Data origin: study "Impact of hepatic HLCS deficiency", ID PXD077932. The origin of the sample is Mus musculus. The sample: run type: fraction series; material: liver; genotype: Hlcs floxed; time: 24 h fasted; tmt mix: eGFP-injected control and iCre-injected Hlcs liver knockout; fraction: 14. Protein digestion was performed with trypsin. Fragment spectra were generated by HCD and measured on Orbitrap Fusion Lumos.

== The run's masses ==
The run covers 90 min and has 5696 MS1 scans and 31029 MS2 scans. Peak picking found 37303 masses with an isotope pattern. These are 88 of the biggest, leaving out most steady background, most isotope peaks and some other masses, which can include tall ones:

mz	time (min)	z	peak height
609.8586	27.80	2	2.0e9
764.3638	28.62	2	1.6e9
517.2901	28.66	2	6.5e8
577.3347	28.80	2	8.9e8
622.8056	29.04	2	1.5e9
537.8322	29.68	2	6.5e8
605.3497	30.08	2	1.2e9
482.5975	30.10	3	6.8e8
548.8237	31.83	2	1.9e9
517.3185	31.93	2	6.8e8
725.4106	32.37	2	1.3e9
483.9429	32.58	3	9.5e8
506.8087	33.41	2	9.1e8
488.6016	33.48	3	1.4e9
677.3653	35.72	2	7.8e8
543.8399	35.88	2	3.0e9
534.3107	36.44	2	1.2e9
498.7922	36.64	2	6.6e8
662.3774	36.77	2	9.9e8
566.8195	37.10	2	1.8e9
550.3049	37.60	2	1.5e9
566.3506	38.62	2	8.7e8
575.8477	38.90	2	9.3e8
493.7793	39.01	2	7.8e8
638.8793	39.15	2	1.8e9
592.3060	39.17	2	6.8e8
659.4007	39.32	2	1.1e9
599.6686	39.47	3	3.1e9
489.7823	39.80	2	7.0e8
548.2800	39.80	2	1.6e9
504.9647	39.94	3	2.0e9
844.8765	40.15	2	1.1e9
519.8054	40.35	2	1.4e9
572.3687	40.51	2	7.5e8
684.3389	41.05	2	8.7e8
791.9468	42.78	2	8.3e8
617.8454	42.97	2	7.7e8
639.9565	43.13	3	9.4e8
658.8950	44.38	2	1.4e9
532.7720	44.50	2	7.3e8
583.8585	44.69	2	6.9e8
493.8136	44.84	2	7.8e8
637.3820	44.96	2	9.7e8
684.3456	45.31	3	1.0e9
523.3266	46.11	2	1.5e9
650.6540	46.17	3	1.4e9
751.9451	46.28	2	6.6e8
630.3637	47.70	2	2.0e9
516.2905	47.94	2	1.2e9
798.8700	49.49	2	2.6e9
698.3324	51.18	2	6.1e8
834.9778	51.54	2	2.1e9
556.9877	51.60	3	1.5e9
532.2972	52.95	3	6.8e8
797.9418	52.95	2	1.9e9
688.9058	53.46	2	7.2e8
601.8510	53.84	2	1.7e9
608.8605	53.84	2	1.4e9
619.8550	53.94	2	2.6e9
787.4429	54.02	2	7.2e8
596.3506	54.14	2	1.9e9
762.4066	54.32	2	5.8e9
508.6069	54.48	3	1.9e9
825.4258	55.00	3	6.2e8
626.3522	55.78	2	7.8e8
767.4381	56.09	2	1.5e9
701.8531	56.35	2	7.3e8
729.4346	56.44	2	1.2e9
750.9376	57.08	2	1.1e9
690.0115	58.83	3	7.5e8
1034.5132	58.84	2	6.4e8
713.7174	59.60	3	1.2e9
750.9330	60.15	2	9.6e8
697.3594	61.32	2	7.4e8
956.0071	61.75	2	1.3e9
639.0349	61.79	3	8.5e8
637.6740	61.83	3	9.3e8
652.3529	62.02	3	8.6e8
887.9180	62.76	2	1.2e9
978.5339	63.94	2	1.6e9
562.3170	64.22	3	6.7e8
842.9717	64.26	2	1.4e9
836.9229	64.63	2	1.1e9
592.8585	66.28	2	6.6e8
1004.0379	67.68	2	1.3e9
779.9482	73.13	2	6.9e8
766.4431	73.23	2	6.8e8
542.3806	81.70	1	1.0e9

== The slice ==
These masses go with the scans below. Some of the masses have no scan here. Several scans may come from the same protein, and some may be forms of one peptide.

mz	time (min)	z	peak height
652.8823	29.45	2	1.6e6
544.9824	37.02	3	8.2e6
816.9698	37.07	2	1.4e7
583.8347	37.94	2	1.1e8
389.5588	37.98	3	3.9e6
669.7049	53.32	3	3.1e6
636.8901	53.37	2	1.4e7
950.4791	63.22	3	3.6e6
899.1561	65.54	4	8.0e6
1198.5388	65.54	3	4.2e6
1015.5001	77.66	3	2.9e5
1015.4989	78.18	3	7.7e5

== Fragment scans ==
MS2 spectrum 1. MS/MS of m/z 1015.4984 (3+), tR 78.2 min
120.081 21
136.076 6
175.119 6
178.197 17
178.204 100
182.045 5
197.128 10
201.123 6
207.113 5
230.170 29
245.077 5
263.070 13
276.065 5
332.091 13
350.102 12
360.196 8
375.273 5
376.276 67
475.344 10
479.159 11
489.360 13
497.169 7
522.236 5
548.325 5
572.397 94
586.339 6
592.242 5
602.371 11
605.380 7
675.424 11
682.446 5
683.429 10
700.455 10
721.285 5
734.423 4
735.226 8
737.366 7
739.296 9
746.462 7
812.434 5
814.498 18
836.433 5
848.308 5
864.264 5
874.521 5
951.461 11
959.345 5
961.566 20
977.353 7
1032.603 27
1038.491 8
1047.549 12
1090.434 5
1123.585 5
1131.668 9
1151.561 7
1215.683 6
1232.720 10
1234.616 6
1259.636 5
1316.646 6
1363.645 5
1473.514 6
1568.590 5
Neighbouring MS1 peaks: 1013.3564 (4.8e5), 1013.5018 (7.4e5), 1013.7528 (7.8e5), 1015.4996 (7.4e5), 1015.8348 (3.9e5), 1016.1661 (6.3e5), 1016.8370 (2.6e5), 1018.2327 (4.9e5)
Top hit: DM[Oxidation]SFLESDC[Carbamidomethyl]DEQLLITVAFNQPVK[TMT6plex]
ID confidence: 99%
Protein: Thioredoxin-like protein 1 (Txnl1, Q8CDN6)
Ions assigned: 120.081 is immonium F, 197.128 is internal PV, 201.123 is internal TV, 230.170 is tag ion, 245.077 is internal DE, 263.070 is b2, 276.065 is internal DC[Carbamidomethyl], 332.091 is b3-H2O, 350.102 is b3, 376.276 is y1, 475.344 is y2, 479.159 is b4-H2O, 497.169 is b4, 572.397 is y3, 592.242 is b5-H2O, 682.446 is y4-H2O, 683.429 is y4-NH3, 700.455 is y4, 721.285 is b6-H2O, 739.296 is b6, 814.498 is y5, 961.566 is y6, 1032.603 is y7, 1131.668 is y8, 1215.683 is y9-NH3, 1232.720 is y9, 1473.514 is b12, 1568.590 is b13-H2O

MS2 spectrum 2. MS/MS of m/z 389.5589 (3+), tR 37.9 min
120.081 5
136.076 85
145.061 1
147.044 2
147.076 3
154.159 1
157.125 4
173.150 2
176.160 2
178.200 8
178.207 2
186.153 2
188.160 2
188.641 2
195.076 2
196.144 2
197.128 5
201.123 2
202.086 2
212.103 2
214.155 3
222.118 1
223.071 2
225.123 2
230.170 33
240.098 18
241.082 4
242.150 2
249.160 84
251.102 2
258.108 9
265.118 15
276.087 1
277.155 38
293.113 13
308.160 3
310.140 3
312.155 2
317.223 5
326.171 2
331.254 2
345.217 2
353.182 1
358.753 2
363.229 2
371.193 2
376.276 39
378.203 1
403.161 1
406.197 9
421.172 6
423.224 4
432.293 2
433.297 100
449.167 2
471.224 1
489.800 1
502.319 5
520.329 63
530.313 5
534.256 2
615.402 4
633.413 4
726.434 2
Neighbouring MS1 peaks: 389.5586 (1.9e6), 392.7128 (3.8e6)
Top hit: LYEQLSGK[TMT6plex]
ID confidence: 99%
Protein: Phosphatidylethanolamine-binding protein 1 (Pebp1, P70296)
Ions assigned: 136.076 is immonium Y, 145.061 is internal SG, 188.641 is y1++, 201.123 is internal LS, 214.155 is internal QL-CO, 230.170 is tag ion, 240.098 is internal EQ-H2O, 242.150 is internal QL, 249.160 is a2, 258.108 is internal EQ, 265.118 is internal YE-CO, 277.155 is b2, 293.113 is internal YE, 353.182 is internal EQL-H2O, 371.193 is internal EQL, 376.276 is y1, 378.203 is a3, 403.161 is internal YEQ-H2O, 406.197 is b3, 421.172 is internal YEQ, 433.297 is y2, 502.319 is y3-H2O, 520.329 is y3, 534.256 is b4, 615.402 is y4-H2O, 633.413 is y4

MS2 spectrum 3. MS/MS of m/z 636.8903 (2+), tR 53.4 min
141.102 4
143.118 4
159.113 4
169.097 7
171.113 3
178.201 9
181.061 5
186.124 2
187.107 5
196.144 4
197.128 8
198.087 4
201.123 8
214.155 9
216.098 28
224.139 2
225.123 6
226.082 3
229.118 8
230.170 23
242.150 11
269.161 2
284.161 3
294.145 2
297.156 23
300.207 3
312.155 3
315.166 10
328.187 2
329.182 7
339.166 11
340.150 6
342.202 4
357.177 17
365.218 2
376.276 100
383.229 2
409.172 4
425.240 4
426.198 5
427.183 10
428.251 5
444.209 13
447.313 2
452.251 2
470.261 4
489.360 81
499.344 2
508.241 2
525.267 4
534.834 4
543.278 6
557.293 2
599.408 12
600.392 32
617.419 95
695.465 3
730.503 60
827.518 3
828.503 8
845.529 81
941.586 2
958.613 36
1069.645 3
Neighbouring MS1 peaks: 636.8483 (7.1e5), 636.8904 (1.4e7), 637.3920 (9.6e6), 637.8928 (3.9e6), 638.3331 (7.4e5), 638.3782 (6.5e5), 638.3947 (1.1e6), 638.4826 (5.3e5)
Top hit: VSQLDIQIK[TMT6plex]
ID confidence: 99%
Protein: Early endosome antigen 1 (Eea1, Q8BL66)
Ions assigned: 159.113 is a2, 169.097 is b2-H2O, 187.107 is b2, 198.087 is internal SQ-H2O, 201.123 is internal LD-CO, 214.155 is internal QL-CO, 216.098 is internal SQ, 229.118 is internal LD, 230.170 is tag ion, 242.150 is internal QL, 297.156 is b3-H2O, 315.166 is b3, 329.182 is internal SQL, 342.202 is internal LDI, 357.177 is internal QLD, 376.276 is y1, 428.251 is b4, 444.209 is internal SQLD, 470.261 is internal QLDI, 489.360 is y2, 525.267 is b5-H2O, 534.834 is y7-H2O++, 543.278 is b5, 599.408 is y3-H2O, 600.392 is y3-NH3, 617.419 is y3, 730.503 is y4, 827.518 is y5-H2O, 828.503 is y5-NH3, 845.529 is y5, 941.586 is y6-NH3, 958.613 is y6, 1069.645 is y7-NH3

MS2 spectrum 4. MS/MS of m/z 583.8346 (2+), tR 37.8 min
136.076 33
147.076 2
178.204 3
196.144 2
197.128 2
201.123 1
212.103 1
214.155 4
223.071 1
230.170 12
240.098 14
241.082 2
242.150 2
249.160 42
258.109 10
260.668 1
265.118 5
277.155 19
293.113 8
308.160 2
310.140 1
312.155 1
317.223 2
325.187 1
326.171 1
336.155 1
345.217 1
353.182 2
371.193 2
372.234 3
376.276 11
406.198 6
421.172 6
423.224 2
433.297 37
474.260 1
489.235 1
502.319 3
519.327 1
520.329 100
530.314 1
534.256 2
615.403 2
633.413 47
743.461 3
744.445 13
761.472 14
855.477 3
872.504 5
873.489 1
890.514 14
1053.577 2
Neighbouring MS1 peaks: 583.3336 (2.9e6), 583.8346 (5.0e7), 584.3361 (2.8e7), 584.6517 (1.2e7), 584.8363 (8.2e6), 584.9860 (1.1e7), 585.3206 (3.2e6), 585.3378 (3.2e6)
Same neutral mass as scan 2, in a different charge state and at about the same time. Shared peaks include that scan's b2, b3, b4, y1, y2, y3 and y4.
Top hit: LYEQLSGK[TMT6plex]
ID confidence: 99%
Protein: Phosphatidylethanolamine-binding protein 1 (Pebp1, P70296)
Ions assigned: 136.076 is immonium Y, 201.123 is internal LS, 214.155 is internal QL-CO, 230.170 is tag ion, 240.098 is internal EQ-H2O, 242.150 is internal QL, 249.160 is a2, 258.109 is internal EQ, 265.118 is internal YE-CO, 277.155 is b2, 293.113 is internal YE, 353.182 is internal EQL-H2O, 371.193 is internal EQL, 372.234 is y5-H2O++, 376.276 is y1, 406.198 is b3, 421.172 is internal YEQ, 433.297 is y2, 502.319 is y3-H2O, 520.329 is y3, 534.256 is b4, 615.403 is y4-H2O, 633.413 is y4, 743.461 is y5-H2O, 744.445 is y5-NH3, 761.472 is y5, 872.504 is y6-H2O, 873.489 is y6-NH3, 890.514 is y6, 1053.577 is y7

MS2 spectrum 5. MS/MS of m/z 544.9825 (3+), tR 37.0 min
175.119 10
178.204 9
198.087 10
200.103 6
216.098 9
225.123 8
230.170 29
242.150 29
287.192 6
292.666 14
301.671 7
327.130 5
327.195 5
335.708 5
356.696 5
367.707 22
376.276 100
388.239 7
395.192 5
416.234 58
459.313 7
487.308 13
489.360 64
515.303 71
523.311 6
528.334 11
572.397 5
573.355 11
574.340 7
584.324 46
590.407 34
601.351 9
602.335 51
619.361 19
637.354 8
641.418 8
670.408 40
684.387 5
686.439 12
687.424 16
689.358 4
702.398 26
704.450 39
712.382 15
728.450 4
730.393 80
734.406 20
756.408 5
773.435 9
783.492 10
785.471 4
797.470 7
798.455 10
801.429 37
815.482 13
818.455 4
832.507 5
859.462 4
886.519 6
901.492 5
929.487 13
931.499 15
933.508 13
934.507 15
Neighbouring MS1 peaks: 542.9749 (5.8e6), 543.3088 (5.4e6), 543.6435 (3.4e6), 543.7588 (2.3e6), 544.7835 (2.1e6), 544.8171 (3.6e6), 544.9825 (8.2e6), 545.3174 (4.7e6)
Top hit: [TMT6plex]-GEVSQAQNTLK[TMT6plex]
ID confidence: 99%
Protein: Early endosome antigen 1 (Eea1, Q8BL66)
Ions assigned: 198.087 is internal SQ-H2O, 200.103 is internal QA, 216.098 is internal SQ, 230.170 is tag ion, 287.192 is b1, 376.276 is y1, 388.239 is a2, 416.234 is b2, 487.308 is a3, 489.360 is y2, 515.303 is b3, 572.397 is y3-H2O, 574.340 is a4, 584.324 is b4-H2O, 590.407 is y3, 602.335 is b4, 686.439 is y4-H2O, 687.424 is y4-NH3, 702.398 is a5, 704.450 is y4, 712.382 is b5-H2O, 730.393 is b5, 773.435 is a6, 801.429 is b6, 815.482 is y5-NH3, 832.507 is y5, 886.519 is y6-NH3, 901.492 is a7, 929.487 is b7

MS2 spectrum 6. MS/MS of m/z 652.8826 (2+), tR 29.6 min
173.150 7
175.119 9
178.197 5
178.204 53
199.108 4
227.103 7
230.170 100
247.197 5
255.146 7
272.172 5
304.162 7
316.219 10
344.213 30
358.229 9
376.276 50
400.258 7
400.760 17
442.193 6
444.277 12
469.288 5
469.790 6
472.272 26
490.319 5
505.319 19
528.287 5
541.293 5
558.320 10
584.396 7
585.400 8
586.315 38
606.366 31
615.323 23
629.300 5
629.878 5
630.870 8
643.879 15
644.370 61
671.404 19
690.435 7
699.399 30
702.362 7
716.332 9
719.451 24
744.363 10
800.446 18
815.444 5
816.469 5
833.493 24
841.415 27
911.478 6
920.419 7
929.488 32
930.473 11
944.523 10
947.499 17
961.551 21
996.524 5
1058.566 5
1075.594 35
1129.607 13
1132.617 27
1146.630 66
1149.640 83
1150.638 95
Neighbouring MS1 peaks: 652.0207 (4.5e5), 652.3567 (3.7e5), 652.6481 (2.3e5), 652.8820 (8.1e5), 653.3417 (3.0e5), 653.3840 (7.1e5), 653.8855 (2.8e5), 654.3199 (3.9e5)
Top hit: [TMT6plex]-NQNLTEK[TMT6plex]
ID confidence: 99%
Protein: Early endosome antigen 1 (Eea1, Q8BL66)
Ions assigned: 230.170 is tag ion, 316.219 is a1, 344.213 is b1, 376.276 is y1, 444.277 is a2, 472.272 is b2, 505.319 is y2, 558.320 is a3, 586.315 is b3, 606.366 is y3, 643.879 is precursor-H2O++, 644.370 is precursor-NH3++, 671.404 is a4, 699.399 is b4, 719.451 is y4, 800.446 is b5, 816.469 is y5-NH3, 833.493 is y5, 911.478 is b6-H2O, 929.488 is b6, 944.523 is y6-NH3, 961.551 is y6

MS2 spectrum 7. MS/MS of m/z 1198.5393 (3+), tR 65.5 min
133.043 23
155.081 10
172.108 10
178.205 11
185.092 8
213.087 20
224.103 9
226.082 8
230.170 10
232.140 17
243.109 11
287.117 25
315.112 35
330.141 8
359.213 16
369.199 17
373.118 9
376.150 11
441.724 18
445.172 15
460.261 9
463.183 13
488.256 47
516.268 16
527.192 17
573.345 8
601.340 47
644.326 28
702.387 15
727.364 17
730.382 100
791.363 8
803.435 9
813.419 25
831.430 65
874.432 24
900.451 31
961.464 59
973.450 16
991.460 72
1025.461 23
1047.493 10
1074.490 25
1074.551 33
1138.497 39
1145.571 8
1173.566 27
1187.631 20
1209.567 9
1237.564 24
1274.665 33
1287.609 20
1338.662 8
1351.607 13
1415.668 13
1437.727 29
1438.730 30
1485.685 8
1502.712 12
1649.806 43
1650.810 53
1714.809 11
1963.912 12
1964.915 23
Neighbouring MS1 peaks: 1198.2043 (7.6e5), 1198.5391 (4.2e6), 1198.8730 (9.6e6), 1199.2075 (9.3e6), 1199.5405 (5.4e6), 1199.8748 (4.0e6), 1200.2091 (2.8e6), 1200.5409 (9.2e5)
Top hit: [TMT6plex]-EELETC[Carbamidomethyl]M[Oxidation]VNQSPGC[Carbamidomethyl]PDYSILSFM[Oxidation]GAFHGR
ID confidence: 99%
Protein: 4-aminobutyrate aminotransferase, mitochondrial (Abat, P61922)
Ions assigned: 133.043 is immonium C(cam), 155.081 is internal PG, 185.092 is internal SP, 213.087 is internal PD, 230.170 is tag ion, 232.140 is y2, 243.109 is internal NQ, 315.112 is internal PGC[Carbamidomethyl], 330.141 is internal NQS, 359.213 is b1, 369.199 is y3, 373.118 is internal C[Carbamidomethyl]PD, 376.150 is internal PDY, 460.261 is a2, 463.183 is internal PDYS, 488.256 is b2, 516.268 is y4, 527.192 is internal PGC[Carbamidomethyl]PD, 573.345 is a3, 601.340 is b3, 644.326 is y6, 702.387 is a4, 727.364 is y7-CH4SO, 730.382 is b4, 791.363 is y7, 803.435 is a5, 813.419 is b5-H2O, 831.430 is b5, 874.432 is y8-CH4SO, 961.464 is y9-CH4SO, 973.450 is b6-H2O, 991.460 is b6, 1025.461 is y9, 1074.551 is y10-CH4SO, 1138.497 is b7, 1173.566 is b8-CH4SO, 1187.631 is y11-CH4SO, 1209.567 is a8, 1237.564 is b8, 1274.665 is y12-CH4SO, 1287.609 is b9-CH4SO, 1338.662 is y12, 1351.607 is b9, 1415.668 is b10-CH4SO, 1437.727 is y13-CH4SO, 1438.730 is y13-CH4SO M+1, 1649.806 is y15-CH4SO, 1650.810 is y15-CH4SO M+1, 1963.912 is y18-CH4SO, 1964.915 is y18-CH4SO M+1

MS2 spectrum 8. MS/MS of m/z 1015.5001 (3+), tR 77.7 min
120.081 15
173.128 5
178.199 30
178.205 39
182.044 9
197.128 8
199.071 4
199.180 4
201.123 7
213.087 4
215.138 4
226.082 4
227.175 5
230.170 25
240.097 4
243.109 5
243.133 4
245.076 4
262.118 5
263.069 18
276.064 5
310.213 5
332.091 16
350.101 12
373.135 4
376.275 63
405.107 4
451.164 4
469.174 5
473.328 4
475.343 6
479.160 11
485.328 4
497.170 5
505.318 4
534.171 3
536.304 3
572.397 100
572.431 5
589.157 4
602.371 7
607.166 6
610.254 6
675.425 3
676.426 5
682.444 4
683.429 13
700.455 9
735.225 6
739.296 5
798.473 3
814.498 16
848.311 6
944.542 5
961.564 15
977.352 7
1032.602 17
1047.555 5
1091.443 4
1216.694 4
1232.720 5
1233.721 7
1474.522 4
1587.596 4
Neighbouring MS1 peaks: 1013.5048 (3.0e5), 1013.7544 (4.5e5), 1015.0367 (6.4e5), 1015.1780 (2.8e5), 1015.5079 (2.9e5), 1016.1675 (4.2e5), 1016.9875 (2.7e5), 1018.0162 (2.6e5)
The same precursor as scan 1. Recurring here: that scan's y1, y2, y3, y4, y5, y6, y7 and y9.
Top hit: DM[Oxidation]SFLESDC[Carbamidomethyl]DEQLLITVAFNQPVK[TMT6plex]
ID confidence: 99%
Protein: Thioredoxin-like protein 1 (Txnl1, Q8CDN6)
Ions assigned: 120.081 is immonium F, 173.128 is internal TV-CO, 197.128 is internal PV, 199.071 is b2-CH4SO, 199.180 is internal LL-CO, 201.123 is internal TV, 215.138 is internal IT, 227.175 is internal LL, 230.170 is tag ion, 243.109 is internal NQ, 243.133 is internal LE, 245.076 is internal DE, 262.118 is internal FN, 263.069 is b2, 276.064 is internal DC[Carbamidomethyl], 332.091 is b3-H2O, 350.101 is b3, 373.135 is internal DEQ, 376.275 is y1, 405.107 is internal C[Carbamidomethyl]DE, 469.174 is a4, 475.343 is y2, 479.160 is b4-H2O, 497.170 is b4, 572.397 is y3, 610.254 is b5, 682.444 is y4-H2O, 683.429 is y4-NH3, 700.455 is y4, 739.296 is b6, 814.498 is y5, 944.542 is y6-NH3, 961.564 is y6, 1032.602 is y7, 1232.720 is y9, 1233.721 is y9 M+1

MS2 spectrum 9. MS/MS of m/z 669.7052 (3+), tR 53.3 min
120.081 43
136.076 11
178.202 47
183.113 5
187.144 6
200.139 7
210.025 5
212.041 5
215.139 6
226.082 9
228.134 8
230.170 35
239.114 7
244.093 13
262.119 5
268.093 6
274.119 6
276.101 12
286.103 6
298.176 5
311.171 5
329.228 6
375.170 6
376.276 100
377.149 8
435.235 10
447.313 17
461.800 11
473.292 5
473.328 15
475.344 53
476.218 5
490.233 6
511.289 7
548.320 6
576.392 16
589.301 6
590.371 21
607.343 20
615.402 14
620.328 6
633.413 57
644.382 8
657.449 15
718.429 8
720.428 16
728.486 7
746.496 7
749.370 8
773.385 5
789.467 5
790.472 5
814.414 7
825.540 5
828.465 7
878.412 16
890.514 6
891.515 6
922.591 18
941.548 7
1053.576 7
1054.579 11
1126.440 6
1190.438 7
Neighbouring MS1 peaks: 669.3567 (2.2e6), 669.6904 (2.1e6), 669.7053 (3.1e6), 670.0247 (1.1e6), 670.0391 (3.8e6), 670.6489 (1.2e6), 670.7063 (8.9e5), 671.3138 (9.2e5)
Top hit: LTM[Oxidation]QVTTLNENLGTVK[TMT6plex]
ID confidence: 99%
Protein: Early endosome antigen 1 (Eea1, Q8BL66)
Ions assigned: 187.144 is a2, 215.139 is b2, 230.170 is tag ion, 298.176 is b3-CH4SO, 375.170 is internal M[Oxidation]QV, 376.276 is y1, 377.149 is internal TM[Oxidation]Q, 475.344 is y2, 476.218 is internal TM[Oxidation]QV, 490.233 is b4, 576.392 is y3, 589.301 is b5, 615.402 is y4-H2O, 633.413 is y4, 728.486 is y5-H2O, 746.496 is y5, 773.385 is b7-H2O

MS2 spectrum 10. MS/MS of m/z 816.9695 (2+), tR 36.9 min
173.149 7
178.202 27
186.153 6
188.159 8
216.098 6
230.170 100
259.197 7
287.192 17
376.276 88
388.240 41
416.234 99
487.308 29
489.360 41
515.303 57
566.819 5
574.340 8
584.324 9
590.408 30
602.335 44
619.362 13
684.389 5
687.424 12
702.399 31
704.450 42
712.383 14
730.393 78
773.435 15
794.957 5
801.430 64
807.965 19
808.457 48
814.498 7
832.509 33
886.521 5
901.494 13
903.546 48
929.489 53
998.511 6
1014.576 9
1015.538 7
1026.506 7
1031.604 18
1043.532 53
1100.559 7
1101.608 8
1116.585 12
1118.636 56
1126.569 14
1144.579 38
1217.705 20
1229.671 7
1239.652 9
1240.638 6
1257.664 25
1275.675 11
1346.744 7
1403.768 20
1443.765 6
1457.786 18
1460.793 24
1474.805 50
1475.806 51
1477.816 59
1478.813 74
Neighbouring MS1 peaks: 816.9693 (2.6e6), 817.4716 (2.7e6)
Same neutral mass as scan 5, in a different charge state and at about the same time. Recurring here: scan 5's b5, b6, b7, y1, y2, y3, y4 and y5.
Top hit: [TMT6plex]-GEVSQAQNTLK[TMT6plex]
ID confidence: 99%
Protein: Early endosome antigen 1 (Eea1, Q8BL66)
Ions assigned: 216.098 is internal SQ, 230.170 is tag ion, 259.197 is a1, 287.192 is b1, 376.276 is y1, 388.240 is a2, 416.234 is b2, 487.308 is a3, 489.360 is y2, 515.303 is b3, 574.340 is a4, 584.324 is b4-H2O, 590.408 is y3, 602.335 is b4, 687.424 is y4-NH3, 702.399 is a5, 704.450 is y4, 712.383 is b5-H2O, 730.393 is b5, 773.435 is a6, 801.430 is b6, 807.965 is precursor-H2O++, 808.457 is precursor-NH3++, 814.498 is y5-H2O, 832.509 is y5, 886.521 is y6-NH3, 901.494 is a7, 903.546 is y6, 929.489 is b7, 1014.576 is y7-NH3, 1015.538 is a8, 1026.506 is b8-NH3, 1031.604 is y7, 1043.532 is b8, 1101.608 is y8-NH3, 1116.585 is a9, 1118.636 is y8, 1126.569 is b9-H2O, 1144.579 is b9, 1217.705 is y9, 1229.671 is a10, 1239.652 is b10-H2O, 1240.638 is b10-NH3, 1257.664 is b10, 1346.744 is y10

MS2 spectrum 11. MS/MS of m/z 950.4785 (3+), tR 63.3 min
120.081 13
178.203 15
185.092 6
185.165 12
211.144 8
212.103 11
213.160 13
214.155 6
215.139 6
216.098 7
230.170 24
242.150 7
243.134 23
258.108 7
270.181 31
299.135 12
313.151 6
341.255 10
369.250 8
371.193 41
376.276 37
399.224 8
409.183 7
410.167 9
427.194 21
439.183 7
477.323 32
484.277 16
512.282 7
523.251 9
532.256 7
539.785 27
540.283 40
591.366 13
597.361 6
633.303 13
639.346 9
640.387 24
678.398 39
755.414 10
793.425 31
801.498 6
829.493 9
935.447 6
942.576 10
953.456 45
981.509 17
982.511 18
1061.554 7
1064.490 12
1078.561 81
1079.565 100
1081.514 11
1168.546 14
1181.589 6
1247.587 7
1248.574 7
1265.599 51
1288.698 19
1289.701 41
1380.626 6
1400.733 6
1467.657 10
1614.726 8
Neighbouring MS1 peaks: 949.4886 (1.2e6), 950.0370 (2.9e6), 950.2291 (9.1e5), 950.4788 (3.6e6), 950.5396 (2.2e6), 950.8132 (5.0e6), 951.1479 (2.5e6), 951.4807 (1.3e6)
Top hit: LEQILPNSQLVFSDPSQC[Carbamidomethyl]DSNTK[TMT6plex]
ID confidence: 99%
Protein: F-BAR domain only protein 2 (Fcho2, Q3UQN2)
Ions assigned: 120.081 is immonium F, 185.092 is internal PS, 185.165 is internal LV-CO, 211.144 is internal LP, 212.103 is internal PN, 213.160 is internal LV, 214.155 is internal QI-CO, 215.139 is a2, 216.098 is internal SQ, 230.170 is tag ion, 242.150 is internal QI, 243.134 is b2, 258.108 is internal EQ, 299.135 is internal PNS, 313.151 is internal PSQ, 371.193 is b3, 376.276 is y1, 427.194 is internal PNSQ, 477.323 is y2, 484.277 is b4, 532.256 is y7-H2O++, 591.366 is y3, 597.361 is b5, 633.303 is y9++, 639.346 is internal PNSQLV, 678.398 is y4, 793.425 is y5, 935.447 is y6-H2O, 953.456 is y6, 1064.490 is y7-NH3, 1081.514 is y7, 1168.546 is y8, 1247.587 is y9-H2O, 1248.574 is y9-NH3, 1265.599 is y9, 1380.626 is y10, 1467.657 is y11, 1614.726 is y12

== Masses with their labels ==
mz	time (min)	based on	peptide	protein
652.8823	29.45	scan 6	[TMT6plex]-NQNLTEK[TMT6plex]	Eea1
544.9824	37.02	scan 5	[TMT6plex]-GEVSQAQNTLK[TMT6plex]	Eea1
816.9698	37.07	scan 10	[TMT6plex]-GEVSQAQNTLK[TMT6plex]	Eea1
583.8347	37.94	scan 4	LYEQLSGK[TMT6plex]	Pebp1
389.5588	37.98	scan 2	LYEQLSGK[TMT6plex]	Pebp1
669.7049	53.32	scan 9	LTM[Oxidation]QVTTLNENLGTVK[TMT6plex]	Eea1
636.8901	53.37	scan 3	VSQLDIQIK[TMT6plex]	Eea1
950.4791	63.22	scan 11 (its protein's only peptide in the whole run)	LEQILPNSQLVFSDPSQC[Carbamidomethyl]DSNTK[TMT6plex]	Fcho2 (rests on one peptide)
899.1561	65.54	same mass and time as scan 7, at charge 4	[TMT6plex]-EELETC[Carbamidomethyl]M[Oxidation]VNQSPGC[Carbamidomethyl]PDYSILSFM[Oxidation]GAFHGR	Abat
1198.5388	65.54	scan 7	[TMT6plex]-EELETC[Carbamidomethyl]M[Oxidation]VNQSPGC[Carbamidomethyl]PDYSILSFM[Oxidation]GAFHGR	Abat
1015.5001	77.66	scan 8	DM[Oxidation]SFLESDC[Carbamidomethyl]DEQLLITVAFNQPVK[TMT6plex]	Txnl1
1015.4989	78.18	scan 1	DM[Oxidation]SFLESDC[Carbamidomethyl]DEQLLITVAFNQPVK[TMT6plex]	Txnl1

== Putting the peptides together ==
- Scans 3, 5, 6, 9 and 10: 4 peptides of Early endosome antigen 1 (Eea1, Q8BL66). These scans cover residues 304-310, 637-645, 938-948 and 1239-1254 of its 1411 residues.